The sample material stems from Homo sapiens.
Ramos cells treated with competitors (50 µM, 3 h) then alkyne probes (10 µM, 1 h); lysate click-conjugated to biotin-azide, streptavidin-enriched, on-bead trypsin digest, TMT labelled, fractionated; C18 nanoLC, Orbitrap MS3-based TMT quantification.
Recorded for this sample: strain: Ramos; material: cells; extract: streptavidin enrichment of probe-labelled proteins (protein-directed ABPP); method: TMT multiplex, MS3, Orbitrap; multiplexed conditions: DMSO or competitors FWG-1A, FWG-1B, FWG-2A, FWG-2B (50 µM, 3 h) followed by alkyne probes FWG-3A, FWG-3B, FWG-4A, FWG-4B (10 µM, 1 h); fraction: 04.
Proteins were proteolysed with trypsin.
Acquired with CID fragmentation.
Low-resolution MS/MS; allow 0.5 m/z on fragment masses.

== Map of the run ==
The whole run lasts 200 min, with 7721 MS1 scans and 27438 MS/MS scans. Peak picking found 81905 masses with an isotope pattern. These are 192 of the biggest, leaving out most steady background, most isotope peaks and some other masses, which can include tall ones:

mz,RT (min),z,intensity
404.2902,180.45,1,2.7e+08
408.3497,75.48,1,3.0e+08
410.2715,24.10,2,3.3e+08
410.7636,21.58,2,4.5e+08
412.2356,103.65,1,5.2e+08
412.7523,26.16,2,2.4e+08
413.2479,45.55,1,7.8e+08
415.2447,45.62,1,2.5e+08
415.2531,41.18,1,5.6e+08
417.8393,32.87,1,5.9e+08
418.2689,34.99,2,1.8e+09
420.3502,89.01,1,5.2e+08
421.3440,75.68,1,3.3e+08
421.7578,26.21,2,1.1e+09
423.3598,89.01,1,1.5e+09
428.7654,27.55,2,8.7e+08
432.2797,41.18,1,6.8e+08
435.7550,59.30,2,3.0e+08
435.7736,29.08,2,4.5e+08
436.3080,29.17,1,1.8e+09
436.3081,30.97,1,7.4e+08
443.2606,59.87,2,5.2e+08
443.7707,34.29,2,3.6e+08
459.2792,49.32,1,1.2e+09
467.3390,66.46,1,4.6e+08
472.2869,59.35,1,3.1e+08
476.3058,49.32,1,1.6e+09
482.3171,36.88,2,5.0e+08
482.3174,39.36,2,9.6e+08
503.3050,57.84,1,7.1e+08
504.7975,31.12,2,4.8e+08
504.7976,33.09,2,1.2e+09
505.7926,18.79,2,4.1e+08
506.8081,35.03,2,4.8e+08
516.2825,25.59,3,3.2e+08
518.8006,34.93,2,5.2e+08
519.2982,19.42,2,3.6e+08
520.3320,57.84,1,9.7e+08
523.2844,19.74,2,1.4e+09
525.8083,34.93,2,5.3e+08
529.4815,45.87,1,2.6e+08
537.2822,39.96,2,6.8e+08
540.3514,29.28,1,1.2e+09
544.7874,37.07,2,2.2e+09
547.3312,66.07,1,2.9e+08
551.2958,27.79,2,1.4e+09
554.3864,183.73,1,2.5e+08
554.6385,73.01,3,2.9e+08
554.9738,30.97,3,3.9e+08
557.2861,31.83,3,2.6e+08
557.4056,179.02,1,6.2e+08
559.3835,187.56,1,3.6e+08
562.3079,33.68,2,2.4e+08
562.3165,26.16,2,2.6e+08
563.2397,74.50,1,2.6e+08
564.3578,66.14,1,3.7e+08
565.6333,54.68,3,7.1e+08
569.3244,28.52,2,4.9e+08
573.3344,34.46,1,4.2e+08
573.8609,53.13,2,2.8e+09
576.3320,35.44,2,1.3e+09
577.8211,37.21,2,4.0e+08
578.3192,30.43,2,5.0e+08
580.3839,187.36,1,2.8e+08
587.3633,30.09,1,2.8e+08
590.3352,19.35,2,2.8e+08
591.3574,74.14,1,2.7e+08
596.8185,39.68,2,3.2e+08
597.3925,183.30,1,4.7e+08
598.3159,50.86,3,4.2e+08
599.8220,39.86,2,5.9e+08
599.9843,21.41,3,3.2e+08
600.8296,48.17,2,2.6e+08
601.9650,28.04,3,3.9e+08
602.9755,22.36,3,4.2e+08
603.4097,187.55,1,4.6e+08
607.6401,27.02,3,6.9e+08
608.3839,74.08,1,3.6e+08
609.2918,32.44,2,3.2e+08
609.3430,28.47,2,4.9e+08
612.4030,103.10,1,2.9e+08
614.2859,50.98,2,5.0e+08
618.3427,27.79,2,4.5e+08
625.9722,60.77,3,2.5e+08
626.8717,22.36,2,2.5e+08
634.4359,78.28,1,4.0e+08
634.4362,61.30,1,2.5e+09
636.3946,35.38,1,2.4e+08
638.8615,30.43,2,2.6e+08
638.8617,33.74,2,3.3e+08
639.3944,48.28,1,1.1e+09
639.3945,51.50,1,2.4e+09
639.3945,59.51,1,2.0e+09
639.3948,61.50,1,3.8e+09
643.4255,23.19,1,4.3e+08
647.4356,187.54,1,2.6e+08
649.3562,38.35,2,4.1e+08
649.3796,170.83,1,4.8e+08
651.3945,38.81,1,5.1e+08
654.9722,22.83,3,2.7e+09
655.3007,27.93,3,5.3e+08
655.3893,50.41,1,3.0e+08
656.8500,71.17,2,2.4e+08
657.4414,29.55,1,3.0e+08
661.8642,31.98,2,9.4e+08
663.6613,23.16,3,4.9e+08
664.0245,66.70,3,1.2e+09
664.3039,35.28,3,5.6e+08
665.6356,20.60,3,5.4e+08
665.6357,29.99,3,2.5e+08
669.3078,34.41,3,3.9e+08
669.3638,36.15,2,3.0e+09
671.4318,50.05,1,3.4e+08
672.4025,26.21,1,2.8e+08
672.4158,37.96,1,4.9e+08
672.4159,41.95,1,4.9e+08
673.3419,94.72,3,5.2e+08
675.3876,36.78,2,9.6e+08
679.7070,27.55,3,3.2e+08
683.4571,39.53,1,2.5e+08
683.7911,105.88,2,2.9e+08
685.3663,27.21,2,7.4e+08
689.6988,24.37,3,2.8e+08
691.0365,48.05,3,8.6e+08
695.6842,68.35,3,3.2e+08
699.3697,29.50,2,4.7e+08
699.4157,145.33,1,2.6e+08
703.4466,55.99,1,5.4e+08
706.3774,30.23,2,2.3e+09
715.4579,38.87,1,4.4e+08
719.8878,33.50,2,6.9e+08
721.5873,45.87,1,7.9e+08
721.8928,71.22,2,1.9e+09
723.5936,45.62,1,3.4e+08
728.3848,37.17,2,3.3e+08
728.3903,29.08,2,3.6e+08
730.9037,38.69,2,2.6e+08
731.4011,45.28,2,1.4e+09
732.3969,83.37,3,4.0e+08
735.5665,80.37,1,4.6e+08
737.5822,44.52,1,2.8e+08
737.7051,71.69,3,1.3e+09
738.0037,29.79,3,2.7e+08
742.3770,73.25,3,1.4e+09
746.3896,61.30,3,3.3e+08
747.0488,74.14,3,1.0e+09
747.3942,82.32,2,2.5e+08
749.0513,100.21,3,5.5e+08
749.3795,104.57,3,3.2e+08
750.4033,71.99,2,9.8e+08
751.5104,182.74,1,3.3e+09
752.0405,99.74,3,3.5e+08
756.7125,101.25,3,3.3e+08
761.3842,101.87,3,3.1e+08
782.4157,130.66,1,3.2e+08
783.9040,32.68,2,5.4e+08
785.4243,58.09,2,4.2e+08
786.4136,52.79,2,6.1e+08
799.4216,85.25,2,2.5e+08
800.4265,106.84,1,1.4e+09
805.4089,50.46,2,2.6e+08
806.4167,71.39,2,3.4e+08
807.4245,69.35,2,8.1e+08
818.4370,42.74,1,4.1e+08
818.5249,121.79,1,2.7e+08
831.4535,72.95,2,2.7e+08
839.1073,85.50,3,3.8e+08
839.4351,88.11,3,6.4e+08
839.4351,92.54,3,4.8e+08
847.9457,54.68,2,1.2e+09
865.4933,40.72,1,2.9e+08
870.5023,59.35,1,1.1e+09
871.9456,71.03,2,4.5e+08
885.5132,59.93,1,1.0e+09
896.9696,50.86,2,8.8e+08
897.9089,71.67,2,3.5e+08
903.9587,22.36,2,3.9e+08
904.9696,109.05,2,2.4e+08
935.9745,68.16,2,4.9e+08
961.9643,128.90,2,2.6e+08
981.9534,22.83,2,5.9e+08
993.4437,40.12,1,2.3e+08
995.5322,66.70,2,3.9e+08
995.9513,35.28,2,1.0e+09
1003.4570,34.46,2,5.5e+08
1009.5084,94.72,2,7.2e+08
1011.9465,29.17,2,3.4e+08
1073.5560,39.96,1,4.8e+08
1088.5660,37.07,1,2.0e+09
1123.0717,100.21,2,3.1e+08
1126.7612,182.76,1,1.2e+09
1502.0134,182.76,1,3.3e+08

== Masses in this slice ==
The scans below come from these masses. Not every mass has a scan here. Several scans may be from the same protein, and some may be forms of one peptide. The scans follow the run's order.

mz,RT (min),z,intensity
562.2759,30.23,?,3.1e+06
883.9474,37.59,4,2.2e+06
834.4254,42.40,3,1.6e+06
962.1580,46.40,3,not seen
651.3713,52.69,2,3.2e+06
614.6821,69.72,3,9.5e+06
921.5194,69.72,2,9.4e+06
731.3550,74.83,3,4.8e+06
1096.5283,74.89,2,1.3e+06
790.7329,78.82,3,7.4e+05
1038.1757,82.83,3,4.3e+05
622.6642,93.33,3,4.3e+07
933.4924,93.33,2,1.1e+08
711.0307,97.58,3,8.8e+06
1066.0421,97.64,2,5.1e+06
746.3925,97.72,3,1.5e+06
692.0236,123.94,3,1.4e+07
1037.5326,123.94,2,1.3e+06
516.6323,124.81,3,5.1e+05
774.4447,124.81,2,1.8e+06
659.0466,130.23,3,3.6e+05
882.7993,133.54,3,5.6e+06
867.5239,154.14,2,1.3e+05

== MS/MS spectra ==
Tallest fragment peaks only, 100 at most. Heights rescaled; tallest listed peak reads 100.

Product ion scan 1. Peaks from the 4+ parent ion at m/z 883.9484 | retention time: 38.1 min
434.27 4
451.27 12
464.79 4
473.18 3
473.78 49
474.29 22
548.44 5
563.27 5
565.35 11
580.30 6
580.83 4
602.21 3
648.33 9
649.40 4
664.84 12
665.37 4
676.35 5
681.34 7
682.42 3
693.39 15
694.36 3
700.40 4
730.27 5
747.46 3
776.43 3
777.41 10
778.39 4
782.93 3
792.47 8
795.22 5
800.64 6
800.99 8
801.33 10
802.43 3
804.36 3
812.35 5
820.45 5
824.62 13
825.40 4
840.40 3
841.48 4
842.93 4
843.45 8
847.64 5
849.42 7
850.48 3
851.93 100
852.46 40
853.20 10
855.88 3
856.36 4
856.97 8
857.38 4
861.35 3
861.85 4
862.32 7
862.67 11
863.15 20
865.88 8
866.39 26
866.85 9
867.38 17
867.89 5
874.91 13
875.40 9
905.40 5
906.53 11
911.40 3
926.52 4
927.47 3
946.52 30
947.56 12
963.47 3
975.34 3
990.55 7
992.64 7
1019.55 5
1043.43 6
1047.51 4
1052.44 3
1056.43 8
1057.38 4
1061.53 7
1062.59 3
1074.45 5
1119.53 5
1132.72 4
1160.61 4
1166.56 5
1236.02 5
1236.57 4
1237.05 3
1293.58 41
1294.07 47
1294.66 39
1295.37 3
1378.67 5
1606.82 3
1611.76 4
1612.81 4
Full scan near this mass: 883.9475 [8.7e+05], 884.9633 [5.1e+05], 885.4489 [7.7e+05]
ID: [TMTpro]-NSGQNLEEDM[Oxidation]GQSEQK[TMTpro]ADPPATEK[TMTpro] selected as M+1
Conf.: 98%
From: GrpE protein homolog 1, mitochondrial (GRPEL1, Q9HAV7)
Peak identities:
y1	451.27
y6 2+	473.78
b3	563.27
y2	580.30
y3	681.34
y3 isotope	682.42
a5	777.41
y5	849.42
y5 isotope	850.48
y6	946.52
y6 isotope	947.56
y7	1061.53
y7 isotope	1062.59
y8	1132.72
b18 2+	1294.07

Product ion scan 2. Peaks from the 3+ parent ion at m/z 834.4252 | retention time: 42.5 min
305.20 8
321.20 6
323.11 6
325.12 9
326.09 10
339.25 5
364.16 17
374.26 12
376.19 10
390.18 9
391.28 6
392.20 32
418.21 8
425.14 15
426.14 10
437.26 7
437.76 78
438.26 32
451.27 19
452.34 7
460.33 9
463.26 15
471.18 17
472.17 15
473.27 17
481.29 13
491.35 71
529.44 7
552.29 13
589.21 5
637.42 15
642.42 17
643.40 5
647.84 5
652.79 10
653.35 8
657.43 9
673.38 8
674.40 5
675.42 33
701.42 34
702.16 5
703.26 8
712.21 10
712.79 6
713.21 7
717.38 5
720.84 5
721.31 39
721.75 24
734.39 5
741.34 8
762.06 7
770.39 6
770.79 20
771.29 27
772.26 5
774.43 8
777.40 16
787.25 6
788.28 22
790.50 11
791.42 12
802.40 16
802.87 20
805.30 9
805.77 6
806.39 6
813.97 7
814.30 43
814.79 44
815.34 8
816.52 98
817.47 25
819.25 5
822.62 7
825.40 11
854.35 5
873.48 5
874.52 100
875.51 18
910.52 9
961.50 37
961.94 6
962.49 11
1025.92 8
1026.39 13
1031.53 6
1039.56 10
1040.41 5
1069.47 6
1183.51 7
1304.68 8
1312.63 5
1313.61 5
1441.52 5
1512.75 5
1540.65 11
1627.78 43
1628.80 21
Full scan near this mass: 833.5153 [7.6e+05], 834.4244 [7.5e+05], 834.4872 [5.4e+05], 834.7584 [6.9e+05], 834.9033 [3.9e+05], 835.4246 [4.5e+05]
ID: [TMTpro]-AQENYEGSEEVSPPQTK[TMTpro]
Conf.: 99%
From: Ubiquitin carboxyl-terminal hydrolase 9X (USP9X, Q93008)
Peak identities:
b1	376.19
y5 2+	437.76
y1	451.27
y1 isotope	452.34
y6 2+	481.29
y2	552.29
b9-H2O 2+	647.84
y10 2+	703.26
b10 2+	721.31
b11 2+	771.29
y4	777.40
b12-H2O 2+	805.30
b12 2+	814.79
y5	874.52
y5 isotope	875.51
b5	910.52
y6	961.50
b16 2+	1026.39
b6	1039.56
b6 isotope	1040.41
b8	1183.51
b9	1312.63
b10	1441.52
b11	1540.65
b12	1627.78
b12 isotope	1628.80

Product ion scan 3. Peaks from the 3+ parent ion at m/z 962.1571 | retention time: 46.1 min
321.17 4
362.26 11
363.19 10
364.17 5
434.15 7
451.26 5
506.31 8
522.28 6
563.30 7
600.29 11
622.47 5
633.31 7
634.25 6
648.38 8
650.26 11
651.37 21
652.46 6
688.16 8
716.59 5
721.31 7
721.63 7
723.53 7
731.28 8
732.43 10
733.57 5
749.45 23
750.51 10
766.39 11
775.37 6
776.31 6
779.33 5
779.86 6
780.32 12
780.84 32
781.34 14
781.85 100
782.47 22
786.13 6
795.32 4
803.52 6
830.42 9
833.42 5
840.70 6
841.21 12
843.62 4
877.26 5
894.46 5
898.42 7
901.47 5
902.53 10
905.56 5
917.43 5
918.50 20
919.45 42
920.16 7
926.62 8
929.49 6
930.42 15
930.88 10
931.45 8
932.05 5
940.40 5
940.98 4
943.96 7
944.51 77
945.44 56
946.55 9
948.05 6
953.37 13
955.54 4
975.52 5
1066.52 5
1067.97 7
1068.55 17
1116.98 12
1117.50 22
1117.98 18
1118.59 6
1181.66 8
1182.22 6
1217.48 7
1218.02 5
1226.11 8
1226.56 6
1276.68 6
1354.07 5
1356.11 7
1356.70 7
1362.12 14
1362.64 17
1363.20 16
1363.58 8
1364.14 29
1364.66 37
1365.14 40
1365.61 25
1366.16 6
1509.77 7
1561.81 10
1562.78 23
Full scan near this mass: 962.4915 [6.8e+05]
ID: [TMTpro]-EESVPEVGSRPC[Carbamidomethyl]VSTAQDEAK[TMTpro] selected as M+1
Conf.: 98%
From: Allergin-1 (MILR1, Q7Z6M3)
Peak identities:
y1	451.26
y2	522.28
b2	563.30
b3	650.26
y3	651.37
y3 isotope	652.46
b10 2+	688.16
b4	749.45
b4 isotope	750.51
y4	766.39
y12 2+	833.42
y5	894.46
y14 2+	905.56
b6	975.52
y7	1066.52
y17 2+	1067.97
b18 2+	1116.98
y18 2+	1117.98
b19 2+	1181.66
y20 2+	1226.11
b10-H2O	1356.70
y11	1509.77

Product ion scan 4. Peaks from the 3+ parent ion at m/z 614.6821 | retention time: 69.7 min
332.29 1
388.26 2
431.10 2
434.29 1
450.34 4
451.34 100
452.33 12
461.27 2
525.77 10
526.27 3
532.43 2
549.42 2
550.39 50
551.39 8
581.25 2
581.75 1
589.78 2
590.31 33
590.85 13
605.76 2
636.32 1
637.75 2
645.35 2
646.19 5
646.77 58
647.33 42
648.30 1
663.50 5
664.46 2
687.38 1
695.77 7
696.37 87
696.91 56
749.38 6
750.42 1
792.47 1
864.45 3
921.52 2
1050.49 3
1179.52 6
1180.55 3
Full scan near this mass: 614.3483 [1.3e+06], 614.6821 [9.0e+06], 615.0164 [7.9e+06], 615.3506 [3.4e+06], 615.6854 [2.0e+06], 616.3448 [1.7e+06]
ID: [TMTpro]-ETTIDGEELVK[TMTpro]
Conf.: 99%
From: Kinesin-like protein KIF11 (KIF11, P52732)
Peak identities:
y1	451.34
y1 isotope	452.33
b7 2+	525.77
y2-H2O	532.43
y2	550.39
y2 isotope	551.39
b8-H2O 2+	581.25
b8 2+	590.31
b3	636.32
b9 2+	646.77
y3	663.50
y3 isotope	664.46
b10 2+	696.37
b4	749.38
b4 isotope	750.42
y4	792.47
b5	864.45
b7	1050.49
b8	1179.52
b8 isotope	1180.55

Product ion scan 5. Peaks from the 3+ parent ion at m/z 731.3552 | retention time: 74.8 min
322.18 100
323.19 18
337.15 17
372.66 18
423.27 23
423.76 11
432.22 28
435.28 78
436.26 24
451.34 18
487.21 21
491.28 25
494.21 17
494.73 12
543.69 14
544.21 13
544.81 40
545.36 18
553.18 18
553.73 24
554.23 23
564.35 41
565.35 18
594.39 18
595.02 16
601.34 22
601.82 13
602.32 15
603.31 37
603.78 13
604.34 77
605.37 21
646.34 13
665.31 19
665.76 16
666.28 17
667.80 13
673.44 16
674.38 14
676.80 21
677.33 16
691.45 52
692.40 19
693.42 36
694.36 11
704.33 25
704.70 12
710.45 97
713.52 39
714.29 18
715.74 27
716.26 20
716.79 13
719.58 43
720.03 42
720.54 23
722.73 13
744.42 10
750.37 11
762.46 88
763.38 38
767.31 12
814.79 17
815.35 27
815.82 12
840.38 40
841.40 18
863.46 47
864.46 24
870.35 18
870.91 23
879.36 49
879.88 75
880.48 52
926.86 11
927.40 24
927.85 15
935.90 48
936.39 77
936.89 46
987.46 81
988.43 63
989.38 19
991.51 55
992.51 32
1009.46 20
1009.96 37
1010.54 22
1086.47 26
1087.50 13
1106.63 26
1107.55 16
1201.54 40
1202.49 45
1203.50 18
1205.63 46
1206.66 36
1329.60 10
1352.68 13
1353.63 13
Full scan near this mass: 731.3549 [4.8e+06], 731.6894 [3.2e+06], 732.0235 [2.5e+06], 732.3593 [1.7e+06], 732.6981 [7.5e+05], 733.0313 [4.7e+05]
ID: [TMTpro]-GEISATQDVM[Oxidation]M[Oxidation]EEIFR
Conf.: 99%
From: Bleomycin hydrolase (BLMH, Q13867)
Peak identities:
y2	322.18
y3	435.28
y3 isotope	436.26
b2	491.28
y7 2+	494.21
y8 2+	543.69
b8-H2O 2+	544.81
b8 2+	553.73
y4	564.35
y4 isotope	565.35
y9 2+	601.34
b9 2+	603.31
b3	604.34
b3 isotope	605.37
y10 2+	665.31
b4-H2O	673.44
b10 2+	676.80
b4	691.45
b4 isotope	692.40
y5	693.42
y5 isotope	694.36
y11 2+	715.74
b5-H2O	744.42
b11 2+	750.37
b5	762.46
b5 isotope	763.38
b12 2+	815.35
y6	840.38
y6 isotope	841.40
b6	863.46
b6 isotope	864.46
b13 2+	879.88
b14 2+	936.39
y7	987.46
y7 isotope	988.43
b7	991.51
b7 isotope	992.51
b15 2+	1009.96
y8	1086.47
y8 isotope	1087.50
b8	1106.63
b8 isotope	1107.55
y9	1201.54
b9	1205.63
b9 isotope	1206.66
y10	1329.60
b10	1352.68
b10 isotope	1353.63

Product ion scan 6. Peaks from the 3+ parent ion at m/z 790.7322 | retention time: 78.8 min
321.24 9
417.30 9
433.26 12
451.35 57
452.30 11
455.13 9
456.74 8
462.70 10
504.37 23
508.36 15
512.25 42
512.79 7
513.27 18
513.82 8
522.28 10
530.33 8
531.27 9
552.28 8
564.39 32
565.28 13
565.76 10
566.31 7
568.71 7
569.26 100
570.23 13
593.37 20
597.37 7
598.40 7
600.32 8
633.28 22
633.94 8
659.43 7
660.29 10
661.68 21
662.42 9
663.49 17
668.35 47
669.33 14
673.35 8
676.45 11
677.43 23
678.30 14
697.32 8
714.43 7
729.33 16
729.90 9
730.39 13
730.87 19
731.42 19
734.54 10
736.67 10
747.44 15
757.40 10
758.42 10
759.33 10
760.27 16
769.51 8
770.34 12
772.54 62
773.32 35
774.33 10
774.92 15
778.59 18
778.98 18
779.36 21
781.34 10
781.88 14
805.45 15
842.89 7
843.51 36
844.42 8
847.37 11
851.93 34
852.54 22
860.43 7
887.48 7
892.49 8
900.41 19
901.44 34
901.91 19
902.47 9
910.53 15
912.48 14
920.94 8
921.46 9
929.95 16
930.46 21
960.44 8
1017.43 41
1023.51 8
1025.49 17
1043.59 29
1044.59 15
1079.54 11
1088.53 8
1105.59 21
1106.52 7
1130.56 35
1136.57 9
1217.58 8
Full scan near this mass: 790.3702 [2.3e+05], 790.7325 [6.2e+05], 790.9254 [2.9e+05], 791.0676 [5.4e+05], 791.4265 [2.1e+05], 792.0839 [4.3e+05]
ID: [TMTpro]-QAPELSLSSQDLEVGGNQGH
Conf.: 99%
From: Isoform DFF35 of DNA fragmentation factor subunit alpha (DFFA, O00273-2)
Peak identities:
b1	433.26
y4	455.13
b2	504.37
y5	512.25
y6-NH3	552.28
y6	569.26
y6 isotope	570.23
y7	668.35
y7 isotope	669.33
b10 2+	673.35
b11 2+	730.87
y8-H2O	779.36
b13-H2O 2+	842.89
b5	843.51
b5 isotope	844.42
b13 2+	851.93
y9-H2O or b14-H2O 2+	892.49
b14 2+	901.44
y9	910.53
b15 2+	929.95
y19-H2O 2+	960.44
y10	1025.49
b7	1043.59
b7 isotope	1044.59
b18 2+	1079.54
b8	1130.56

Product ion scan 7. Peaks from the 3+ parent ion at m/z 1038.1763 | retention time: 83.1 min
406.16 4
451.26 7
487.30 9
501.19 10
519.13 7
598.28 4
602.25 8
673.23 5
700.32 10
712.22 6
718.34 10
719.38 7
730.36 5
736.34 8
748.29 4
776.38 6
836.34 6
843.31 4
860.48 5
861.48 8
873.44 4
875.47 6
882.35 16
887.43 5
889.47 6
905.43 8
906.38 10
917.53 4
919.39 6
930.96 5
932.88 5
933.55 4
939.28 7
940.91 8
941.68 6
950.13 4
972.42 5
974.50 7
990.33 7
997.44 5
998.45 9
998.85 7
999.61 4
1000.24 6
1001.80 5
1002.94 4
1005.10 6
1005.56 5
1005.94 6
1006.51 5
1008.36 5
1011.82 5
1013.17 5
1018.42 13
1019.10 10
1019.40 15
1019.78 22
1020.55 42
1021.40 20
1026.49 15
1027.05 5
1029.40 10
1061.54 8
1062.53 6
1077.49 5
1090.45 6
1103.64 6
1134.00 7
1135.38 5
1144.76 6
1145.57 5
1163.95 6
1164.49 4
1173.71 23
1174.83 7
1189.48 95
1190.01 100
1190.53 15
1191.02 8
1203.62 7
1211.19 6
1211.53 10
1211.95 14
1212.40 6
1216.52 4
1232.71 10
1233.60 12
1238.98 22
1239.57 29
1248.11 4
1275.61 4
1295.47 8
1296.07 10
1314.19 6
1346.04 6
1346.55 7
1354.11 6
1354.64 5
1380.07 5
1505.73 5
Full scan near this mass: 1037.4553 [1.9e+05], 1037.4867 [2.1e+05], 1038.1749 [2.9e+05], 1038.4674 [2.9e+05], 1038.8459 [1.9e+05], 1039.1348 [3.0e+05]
ID: [TMTpro]-TPSASILEEPLTEQNHADC[Carbamidomethyl]LDSAGPR
Conf.: 90%
From: Histone-lysine N-methyltransferase, H3 lysine-36 specific (NSD1, Q96L73)
Peak identities:
b1	406.16
y5	487.30
y6	602.25
b5-H2O	730.36
b5	748.29
b6	861.48
y8	875.47
y17 2+	940.91
y9-H2O	972.42
b7	974.50
y9	990.33
y18 2+	1005.56
b16 2+	1026.49
y10	1061.54
y10 isotope	1062.53
b8	1103.64
b9	1232.71
y25 2+	1354.11

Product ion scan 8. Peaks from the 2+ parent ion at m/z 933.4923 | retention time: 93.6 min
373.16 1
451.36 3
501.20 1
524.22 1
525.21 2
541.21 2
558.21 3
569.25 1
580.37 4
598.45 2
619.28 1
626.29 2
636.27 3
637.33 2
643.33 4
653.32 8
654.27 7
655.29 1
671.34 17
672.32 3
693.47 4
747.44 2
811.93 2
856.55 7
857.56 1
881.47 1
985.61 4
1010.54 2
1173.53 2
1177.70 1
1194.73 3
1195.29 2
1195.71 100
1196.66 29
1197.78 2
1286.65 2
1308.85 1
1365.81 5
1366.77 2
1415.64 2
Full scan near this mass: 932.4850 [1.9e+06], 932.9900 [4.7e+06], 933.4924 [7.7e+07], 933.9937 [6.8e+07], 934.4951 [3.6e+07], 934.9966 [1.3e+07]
ID: NEEQGIPLEYLEK[TMTpro]
Conf.: 99%
From: Deoxycytidine kinase (DCK, P27707)
Peak identities:
b3	373.16
y1	451.36
b4	501.20
b5-NH3	541.21
b5	558.21
y2	580.37
a6	643.33
b6-H2O	653.32
b6	671.34
b6 isotope	672.32
y3	693.47
y4	856.55
y4 isotope	857.56
b8	881.47
y5	985.61
b9	1010.54
b10	1173.53
y7-H2O	1177.70
y7	1195.71
y7 isotope	1196.66
b11	1286.65
y9	1365.81
y9 isotope	1366.77
b12	1415.64

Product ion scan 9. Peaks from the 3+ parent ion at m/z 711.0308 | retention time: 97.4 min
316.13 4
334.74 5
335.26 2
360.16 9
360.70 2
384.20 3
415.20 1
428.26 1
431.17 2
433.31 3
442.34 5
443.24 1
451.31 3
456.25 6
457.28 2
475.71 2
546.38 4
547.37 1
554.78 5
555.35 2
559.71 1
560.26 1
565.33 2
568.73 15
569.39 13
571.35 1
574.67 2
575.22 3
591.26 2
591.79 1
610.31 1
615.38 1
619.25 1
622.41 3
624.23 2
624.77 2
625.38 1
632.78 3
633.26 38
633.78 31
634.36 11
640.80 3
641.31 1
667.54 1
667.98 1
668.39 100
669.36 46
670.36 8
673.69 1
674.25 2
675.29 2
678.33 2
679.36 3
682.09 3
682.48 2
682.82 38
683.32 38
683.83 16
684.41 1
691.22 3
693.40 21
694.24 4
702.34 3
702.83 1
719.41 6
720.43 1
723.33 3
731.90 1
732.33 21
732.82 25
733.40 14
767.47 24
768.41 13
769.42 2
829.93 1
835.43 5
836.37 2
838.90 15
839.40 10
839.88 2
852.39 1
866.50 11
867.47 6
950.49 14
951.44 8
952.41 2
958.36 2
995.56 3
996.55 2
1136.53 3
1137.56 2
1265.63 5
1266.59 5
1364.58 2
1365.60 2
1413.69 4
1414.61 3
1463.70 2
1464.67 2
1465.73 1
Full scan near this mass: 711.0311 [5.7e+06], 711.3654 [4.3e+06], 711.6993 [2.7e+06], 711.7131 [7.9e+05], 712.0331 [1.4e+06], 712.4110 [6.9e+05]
ID: [TMTpro]-QLC[Carbamidomethyl]EDWEVVPEPVAR
Conf.: 99%
From: Deoxycytidine kinase (DCK, P27707)
Peak identities:
y6 2+	334.74
y7 2+	384.20
b1	433.31
y4	442.34
y4 isotope	443.24
b2	546.38
b2 isotope	547.37
b6 2+	568.73
y10 2+	591.26
b7 2+	633.26
y6	668.39
y6 isotope	669.36
b8 2+	682.82
b9 2+	732.82
y7	767.47
y7 isotope	768.41
b4	835.43
b4 isotope	836.37
y8	866.50
y8 isotope	867.47
b5	950.49
b5 isotope	951.44
y9	995.56
y9 isotope	996.55
b6	1136.53
b6 isotope	1137.56
b7	1265.63
b7 isotope	1266.59
b9	1463.70
b9 isotope	1464.67

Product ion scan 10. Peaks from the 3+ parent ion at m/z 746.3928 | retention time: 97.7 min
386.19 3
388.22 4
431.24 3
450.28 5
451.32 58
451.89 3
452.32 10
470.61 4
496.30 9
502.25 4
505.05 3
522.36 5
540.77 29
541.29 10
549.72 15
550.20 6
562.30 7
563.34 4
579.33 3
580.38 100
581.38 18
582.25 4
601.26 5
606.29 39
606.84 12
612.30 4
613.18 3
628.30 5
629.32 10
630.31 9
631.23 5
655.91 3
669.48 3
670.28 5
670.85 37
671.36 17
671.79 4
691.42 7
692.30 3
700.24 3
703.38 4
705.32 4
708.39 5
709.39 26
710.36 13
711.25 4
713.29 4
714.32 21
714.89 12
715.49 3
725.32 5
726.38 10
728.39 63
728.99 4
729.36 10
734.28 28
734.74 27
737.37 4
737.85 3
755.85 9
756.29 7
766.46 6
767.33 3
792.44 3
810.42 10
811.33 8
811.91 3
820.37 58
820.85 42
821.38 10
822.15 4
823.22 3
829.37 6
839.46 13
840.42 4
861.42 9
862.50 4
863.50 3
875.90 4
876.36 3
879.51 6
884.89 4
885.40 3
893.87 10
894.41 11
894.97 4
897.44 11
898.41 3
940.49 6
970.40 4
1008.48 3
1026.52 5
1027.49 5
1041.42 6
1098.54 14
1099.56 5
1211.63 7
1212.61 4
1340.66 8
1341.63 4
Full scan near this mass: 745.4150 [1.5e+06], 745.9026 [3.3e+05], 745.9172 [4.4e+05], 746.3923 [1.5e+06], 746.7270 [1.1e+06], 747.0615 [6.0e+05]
ID: [TMTpro]-EEYITSALESTEEK[TMTpro]
Conf.: 99%
From: Kinesin-like protein KIF11 (KIF11, P52732)
Peak identities:
y1	451.32
b7-H2O 2+	540.77
b7 2+	549.72
y2	580.38
y2 isotope	581.38
b8 2+ or y8 2+	606.29
b9 2+	670.85
y3	709.39
y3 isotope	710.36
b10 2+	714.32
b3	726.38
y4-H2O	792.44
y4	810.42
b12-H2O 2+	820.37
b4	839.46
b4 isotope	840.42
y5-H2O	879.51
b13 2+	893.87
y5	897.44
y5 isotope	898.41
b5	940.49
y6-H2O	1008.48
y6	1026.52
b6	1027.49
b7	1098.54
b7 isotope	1099.56
b8	1211.63
b8 isotope	1212.61
b9	1340.66
b9 isotope	1341.63

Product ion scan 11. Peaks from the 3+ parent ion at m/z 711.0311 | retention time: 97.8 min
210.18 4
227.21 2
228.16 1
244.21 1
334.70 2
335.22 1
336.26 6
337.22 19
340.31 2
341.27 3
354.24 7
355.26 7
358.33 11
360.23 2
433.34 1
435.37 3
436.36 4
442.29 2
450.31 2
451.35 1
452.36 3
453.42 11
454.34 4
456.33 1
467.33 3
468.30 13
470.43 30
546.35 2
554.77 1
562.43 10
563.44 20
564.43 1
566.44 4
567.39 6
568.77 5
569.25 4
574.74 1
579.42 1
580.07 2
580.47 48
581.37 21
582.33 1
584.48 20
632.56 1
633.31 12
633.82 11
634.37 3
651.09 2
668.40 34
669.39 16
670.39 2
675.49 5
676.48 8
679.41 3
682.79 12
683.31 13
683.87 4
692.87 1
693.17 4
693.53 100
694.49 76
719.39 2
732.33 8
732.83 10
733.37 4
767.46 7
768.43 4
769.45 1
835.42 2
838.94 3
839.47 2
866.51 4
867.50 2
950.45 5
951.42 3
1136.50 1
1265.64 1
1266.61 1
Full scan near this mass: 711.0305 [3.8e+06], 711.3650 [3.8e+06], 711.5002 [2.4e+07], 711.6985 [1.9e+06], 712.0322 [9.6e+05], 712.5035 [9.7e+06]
The same precursor as scan 9 and at about the same time. Shared peaks include that scan's b2, b5, b7 2+, b8 2+, b9 2+, y6, y7 and y8.
ID: [TMTpro]-QLC[Carbamidomethyl]EDWEVVPEPVAR
Conf.: 90%
From: Deoxycytidine kinase (DCK, P27707)
Peak identities:
b2	546.35
b7 2+	633.31
y6	668.40
y6 isotope	669.39
b8 2+	683.31
b9 2+	732.83
y7	767.46
y7 isotope	768.43
y8	866.51
y8 isotope	867.50
b5	950.45
b5 isotope	951.42

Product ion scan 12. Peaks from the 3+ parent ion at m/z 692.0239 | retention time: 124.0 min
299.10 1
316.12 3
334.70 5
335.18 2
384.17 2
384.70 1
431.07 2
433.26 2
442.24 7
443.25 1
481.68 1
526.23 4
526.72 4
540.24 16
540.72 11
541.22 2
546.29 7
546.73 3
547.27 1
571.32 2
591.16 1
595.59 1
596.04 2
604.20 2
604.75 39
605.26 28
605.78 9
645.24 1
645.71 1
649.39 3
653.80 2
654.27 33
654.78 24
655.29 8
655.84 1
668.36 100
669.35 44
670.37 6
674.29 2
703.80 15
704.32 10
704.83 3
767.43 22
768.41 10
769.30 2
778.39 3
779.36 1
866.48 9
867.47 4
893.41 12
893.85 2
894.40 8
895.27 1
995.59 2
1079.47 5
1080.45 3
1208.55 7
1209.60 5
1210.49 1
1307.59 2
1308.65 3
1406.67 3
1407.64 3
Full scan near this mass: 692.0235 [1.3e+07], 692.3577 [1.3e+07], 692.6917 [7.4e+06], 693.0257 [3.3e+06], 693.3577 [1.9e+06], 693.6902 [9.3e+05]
Relative to scan 9, this peptide measures about 57.02 Da lighter. Recurring here: scan 9's b1, b2, y4, y6, y6 2+, y7, y7 2+ and y8. Moved by the same mass, divided by the ion's charge: scan 9's b4 to 778.39, b5 to 893.41, b6 to 1079.47, b6 2+ to 540.24, b7 to 1208.55.
ID: [TMTpro]-QLCEDWEVVPEPVAR
Conf.: 99%
From: Deoxycytidine kinase (DCK, P27707)
Peak identities:
y6 2+	334.70
y7 2+	384.17
b1	433.26
y4	442.24
y4 isotope	443.25
b6 2+	540.24
b2	546.29
y5	571.32
b7 2+	604.75
b3	649.39
b8 2+	654.27
y6	668.36
y6 isotope	669.35
b9 2+	703.80
y7	767.43
y7 isotope	768.41
b4	778.39
b4 isotope	779.36
y8	866.48
y8 isotope	867.47
b5	893.41
b6	1079.47
b6 isotope	1080.45
b7	1208.55
b7 isotope	1209.60
b8	1307.59
b9	1406.67

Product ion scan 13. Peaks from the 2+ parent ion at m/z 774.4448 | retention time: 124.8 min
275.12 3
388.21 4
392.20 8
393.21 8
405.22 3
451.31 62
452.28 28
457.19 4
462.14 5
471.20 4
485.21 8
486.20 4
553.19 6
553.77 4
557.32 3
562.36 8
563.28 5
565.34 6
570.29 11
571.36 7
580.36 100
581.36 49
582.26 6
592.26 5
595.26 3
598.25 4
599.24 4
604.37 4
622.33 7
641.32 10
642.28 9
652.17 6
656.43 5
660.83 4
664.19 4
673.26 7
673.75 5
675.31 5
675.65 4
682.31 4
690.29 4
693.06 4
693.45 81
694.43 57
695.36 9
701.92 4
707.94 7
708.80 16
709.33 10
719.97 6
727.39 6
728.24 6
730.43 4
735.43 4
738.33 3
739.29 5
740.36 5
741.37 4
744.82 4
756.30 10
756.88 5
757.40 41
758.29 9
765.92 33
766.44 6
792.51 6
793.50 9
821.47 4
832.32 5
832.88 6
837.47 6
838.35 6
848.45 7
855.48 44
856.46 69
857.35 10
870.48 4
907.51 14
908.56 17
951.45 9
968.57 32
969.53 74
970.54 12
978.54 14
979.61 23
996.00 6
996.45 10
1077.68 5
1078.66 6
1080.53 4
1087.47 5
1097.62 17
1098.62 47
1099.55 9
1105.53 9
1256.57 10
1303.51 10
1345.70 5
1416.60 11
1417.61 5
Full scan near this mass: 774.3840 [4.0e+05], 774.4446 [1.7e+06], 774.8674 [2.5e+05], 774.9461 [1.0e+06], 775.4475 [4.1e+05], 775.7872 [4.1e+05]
ID: DLLEVADVLEK[TMTpro]
Conf.: 99%
From: GrpE protein homolog 1, mitochondrial (GRPEL1, Q9HAV7)
Peak identities:
y1	451.31
b4	471.20
y2-H2O	562.36
b5	570.29
y2	580.36
y2 isotope	581.36
b6	641.32
y3	693.45
b7-H2O	738.33
b7	756.30
precursor-H2O 2+	765.92
y4	792.51
b8-H2O	837.47
b8	855.48
y5	907.51
b9	968.57
y6	978.54
y7	1077.68
b10	1097.62

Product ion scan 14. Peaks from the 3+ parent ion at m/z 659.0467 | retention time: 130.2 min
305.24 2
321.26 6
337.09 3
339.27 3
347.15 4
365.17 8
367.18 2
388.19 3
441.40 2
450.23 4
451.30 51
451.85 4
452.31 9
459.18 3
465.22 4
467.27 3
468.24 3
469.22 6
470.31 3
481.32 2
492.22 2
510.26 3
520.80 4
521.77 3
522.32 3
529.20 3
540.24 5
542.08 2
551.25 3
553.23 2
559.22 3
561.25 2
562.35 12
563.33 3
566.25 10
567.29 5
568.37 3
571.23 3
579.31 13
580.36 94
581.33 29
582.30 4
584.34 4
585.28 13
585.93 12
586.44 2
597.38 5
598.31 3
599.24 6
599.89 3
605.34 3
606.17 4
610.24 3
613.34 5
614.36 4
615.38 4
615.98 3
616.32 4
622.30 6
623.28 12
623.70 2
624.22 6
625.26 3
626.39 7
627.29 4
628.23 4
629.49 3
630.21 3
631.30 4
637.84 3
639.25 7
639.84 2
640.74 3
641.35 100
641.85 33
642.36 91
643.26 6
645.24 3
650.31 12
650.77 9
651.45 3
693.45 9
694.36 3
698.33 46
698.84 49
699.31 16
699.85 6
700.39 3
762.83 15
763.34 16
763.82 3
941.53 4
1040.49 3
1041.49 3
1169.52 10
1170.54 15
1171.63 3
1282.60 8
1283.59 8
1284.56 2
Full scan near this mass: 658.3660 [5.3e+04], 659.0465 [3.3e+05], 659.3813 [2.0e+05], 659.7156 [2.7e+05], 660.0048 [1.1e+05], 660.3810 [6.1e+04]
ID: LTVQEEQIVELIEK[TMTpro]
Conf.: 99%
From: Kinesin-like protein KIF11 (KIF11, P52732)
Peak identities:
y1	451.30
y2-H2O	562.35
b5	571.23
y2	580.36
y2 isotope	581.33
b10 2+	585.28
b11 2+	641.85
y3	693.45
y3 isotope	694.36
b12 2+	698.84
b13 2+	763.34
b8	941.53
b9	1040.49
b10	1169.52
b11	1282.60

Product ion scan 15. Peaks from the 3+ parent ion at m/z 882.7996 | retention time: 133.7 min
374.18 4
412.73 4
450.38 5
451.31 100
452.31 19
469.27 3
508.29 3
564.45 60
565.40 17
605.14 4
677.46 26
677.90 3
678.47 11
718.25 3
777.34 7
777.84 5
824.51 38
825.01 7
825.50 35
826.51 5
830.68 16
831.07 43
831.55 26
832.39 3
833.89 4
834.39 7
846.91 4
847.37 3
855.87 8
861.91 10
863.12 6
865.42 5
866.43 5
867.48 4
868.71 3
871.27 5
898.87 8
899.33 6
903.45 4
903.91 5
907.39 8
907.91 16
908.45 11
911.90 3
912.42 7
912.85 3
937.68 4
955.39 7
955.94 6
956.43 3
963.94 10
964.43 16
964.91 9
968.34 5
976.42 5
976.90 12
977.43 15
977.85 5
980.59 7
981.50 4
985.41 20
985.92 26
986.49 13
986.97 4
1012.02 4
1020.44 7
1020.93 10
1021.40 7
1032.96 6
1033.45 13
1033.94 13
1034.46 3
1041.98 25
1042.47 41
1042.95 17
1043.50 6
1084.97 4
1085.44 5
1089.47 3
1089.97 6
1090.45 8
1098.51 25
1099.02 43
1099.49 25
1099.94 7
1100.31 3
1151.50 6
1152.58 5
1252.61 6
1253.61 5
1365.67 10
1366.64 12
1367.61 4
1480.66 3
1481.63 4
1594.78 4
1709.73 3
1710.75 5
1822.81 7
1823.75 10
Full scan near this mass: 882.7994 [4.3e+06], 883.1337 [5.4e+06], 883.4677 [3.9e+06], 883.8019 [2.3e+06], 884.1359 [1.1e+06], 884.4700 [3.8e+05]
ID: unassigned

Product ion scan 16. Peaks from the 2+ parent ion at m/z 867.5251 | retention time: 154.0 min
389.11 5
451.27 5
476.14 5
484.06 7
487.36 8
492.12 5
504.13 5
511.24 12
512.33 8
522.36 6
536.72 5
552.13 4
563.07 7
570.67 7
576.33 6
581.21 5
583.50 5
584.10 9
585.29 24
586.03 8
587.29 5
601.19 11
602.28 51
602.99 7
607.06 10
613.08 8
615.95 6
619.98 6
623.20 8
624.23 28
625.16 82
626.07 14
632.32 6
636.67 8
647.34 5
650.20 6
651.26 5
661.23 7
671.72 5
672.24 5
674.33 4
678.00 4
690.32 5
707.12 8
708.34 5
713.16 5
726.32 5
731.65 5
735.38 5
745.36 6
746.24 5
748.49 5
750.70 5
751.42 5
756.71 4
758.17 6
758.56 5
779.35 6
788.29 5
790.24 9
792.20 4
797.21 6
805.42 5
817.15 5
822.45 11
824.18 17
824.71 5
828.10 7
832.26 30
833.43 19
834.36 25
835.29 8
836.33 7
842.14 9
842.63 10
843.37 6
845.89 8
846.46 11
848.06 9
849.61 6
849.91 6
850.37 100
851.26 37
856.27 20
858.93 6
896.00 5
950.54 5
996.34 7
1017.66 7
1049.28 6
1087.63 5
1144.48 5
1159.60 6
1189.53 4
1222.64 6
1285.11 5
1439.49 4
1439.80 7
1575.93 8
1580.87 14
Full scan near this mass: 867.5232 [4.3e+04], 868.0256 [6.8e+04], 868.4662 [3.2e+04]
ID: none found

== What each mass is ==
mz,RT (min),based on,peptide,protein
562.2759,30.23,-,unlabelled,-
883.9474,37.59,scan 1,[TMTpro]-NSGQNLEEDM[Oxidation]GQSEQK[TMTpro]ADPPATEK[TMTpro] selected as M+1,GRPEL1
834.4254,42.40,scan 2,[TMTpro]-AQENYEGSEEVSPPQTK[TMTpro],USP9X
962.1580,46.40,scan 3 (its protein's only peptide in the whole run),[TMTpro]-EESVPEVGSRPC[Carbamidomethyl]VSTAQDEAK[TMTpro] selected as M+1,MILR1 (rests on one peptide)
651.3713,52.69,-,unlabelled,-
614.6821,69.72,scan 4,[TMTpro]-ETTIDGEELVK[TMTpro],KIF11
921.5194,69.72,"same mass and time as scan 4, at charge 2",[TMTpro]-ETTIDGEELVK[TMTpro],KIF11
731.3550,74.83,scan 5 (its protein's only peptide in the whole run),[TMTpro]-GEISATQDVM[Oxidation]M[Oxidation]EEIFR,BLMH (rests on one peptide)
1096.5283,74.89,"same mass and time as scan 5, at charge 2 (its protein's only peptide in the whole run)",[TMTpro]-GEISATQDVM[Oxidation]M[Oxidation]EEIFR,BLMH (rests on one peptide)
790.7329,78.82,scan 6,[TMTpro]-QAPELSLSSQDLEVGGNQGH,DFFA
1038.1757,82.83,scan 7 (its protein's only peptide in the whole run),[TMTpro]-TPSASILEEPLTEQNHADC[Carbamidomethyl]LDSAGPR,NSD1 (rests on one peptide)
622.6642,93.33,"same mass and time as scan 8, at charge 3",NEEQGIPLEYLEK[TMTpro],DCK
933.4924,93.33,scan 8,NEEQGIPLEYLEK[TMTpro],DCK
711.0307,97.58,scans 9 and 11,[TMTpro]-QLC[Carbamidomethyl]EDWEVVPEPVAR,DCK
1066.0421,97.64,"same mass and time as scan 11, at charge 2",[TMTpro]-QLC[Carbamidomethyl]EDWEVVPEPVAR,DCK
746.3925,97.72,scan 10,[TMTpro]-EEYITSALESTEEK[TMTpro],KIF11
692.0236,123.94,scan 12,[TMTpro]-QLCEDWEVVPEPVAR,DCK
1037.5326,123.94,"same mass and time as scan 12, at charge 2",[TMTpro]-QLCEDWEVVPEPVAR,DCK
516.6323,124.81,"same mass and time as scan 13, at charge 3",DLLEVADVLEK[TMTpro],GRPEL1
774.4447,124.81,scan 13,DLLEVADVLEK[TMTpro],GRPEL1
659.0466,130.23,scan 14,LTVQEEQIVELIEK[TMTpro],KIF11
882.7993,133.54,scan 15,unlabelled,-
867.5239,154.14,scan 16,unlabelled,-

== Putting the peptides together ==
- Scans 1 and 13: 2 peptides of GrpE protein homolog 1, mitochondrial (GRPEL1, Q9HAV7). These scans cover residues 35-58 and 110-120 of its 217 residues.
- Scans 4, 10 and 14: 3 peptides of Kinesin-like protein KIF11 (KIF11, P52732). These scans cover residues 247-257, 412-425 and 478-491 of its 1056 residues.
- Scans 8, 9, 11 and 12: 2 peptides of Deoxycytidine kinase (DCK, P27707). These scans cover residues 43-57 and 195-207 of its 260 residues.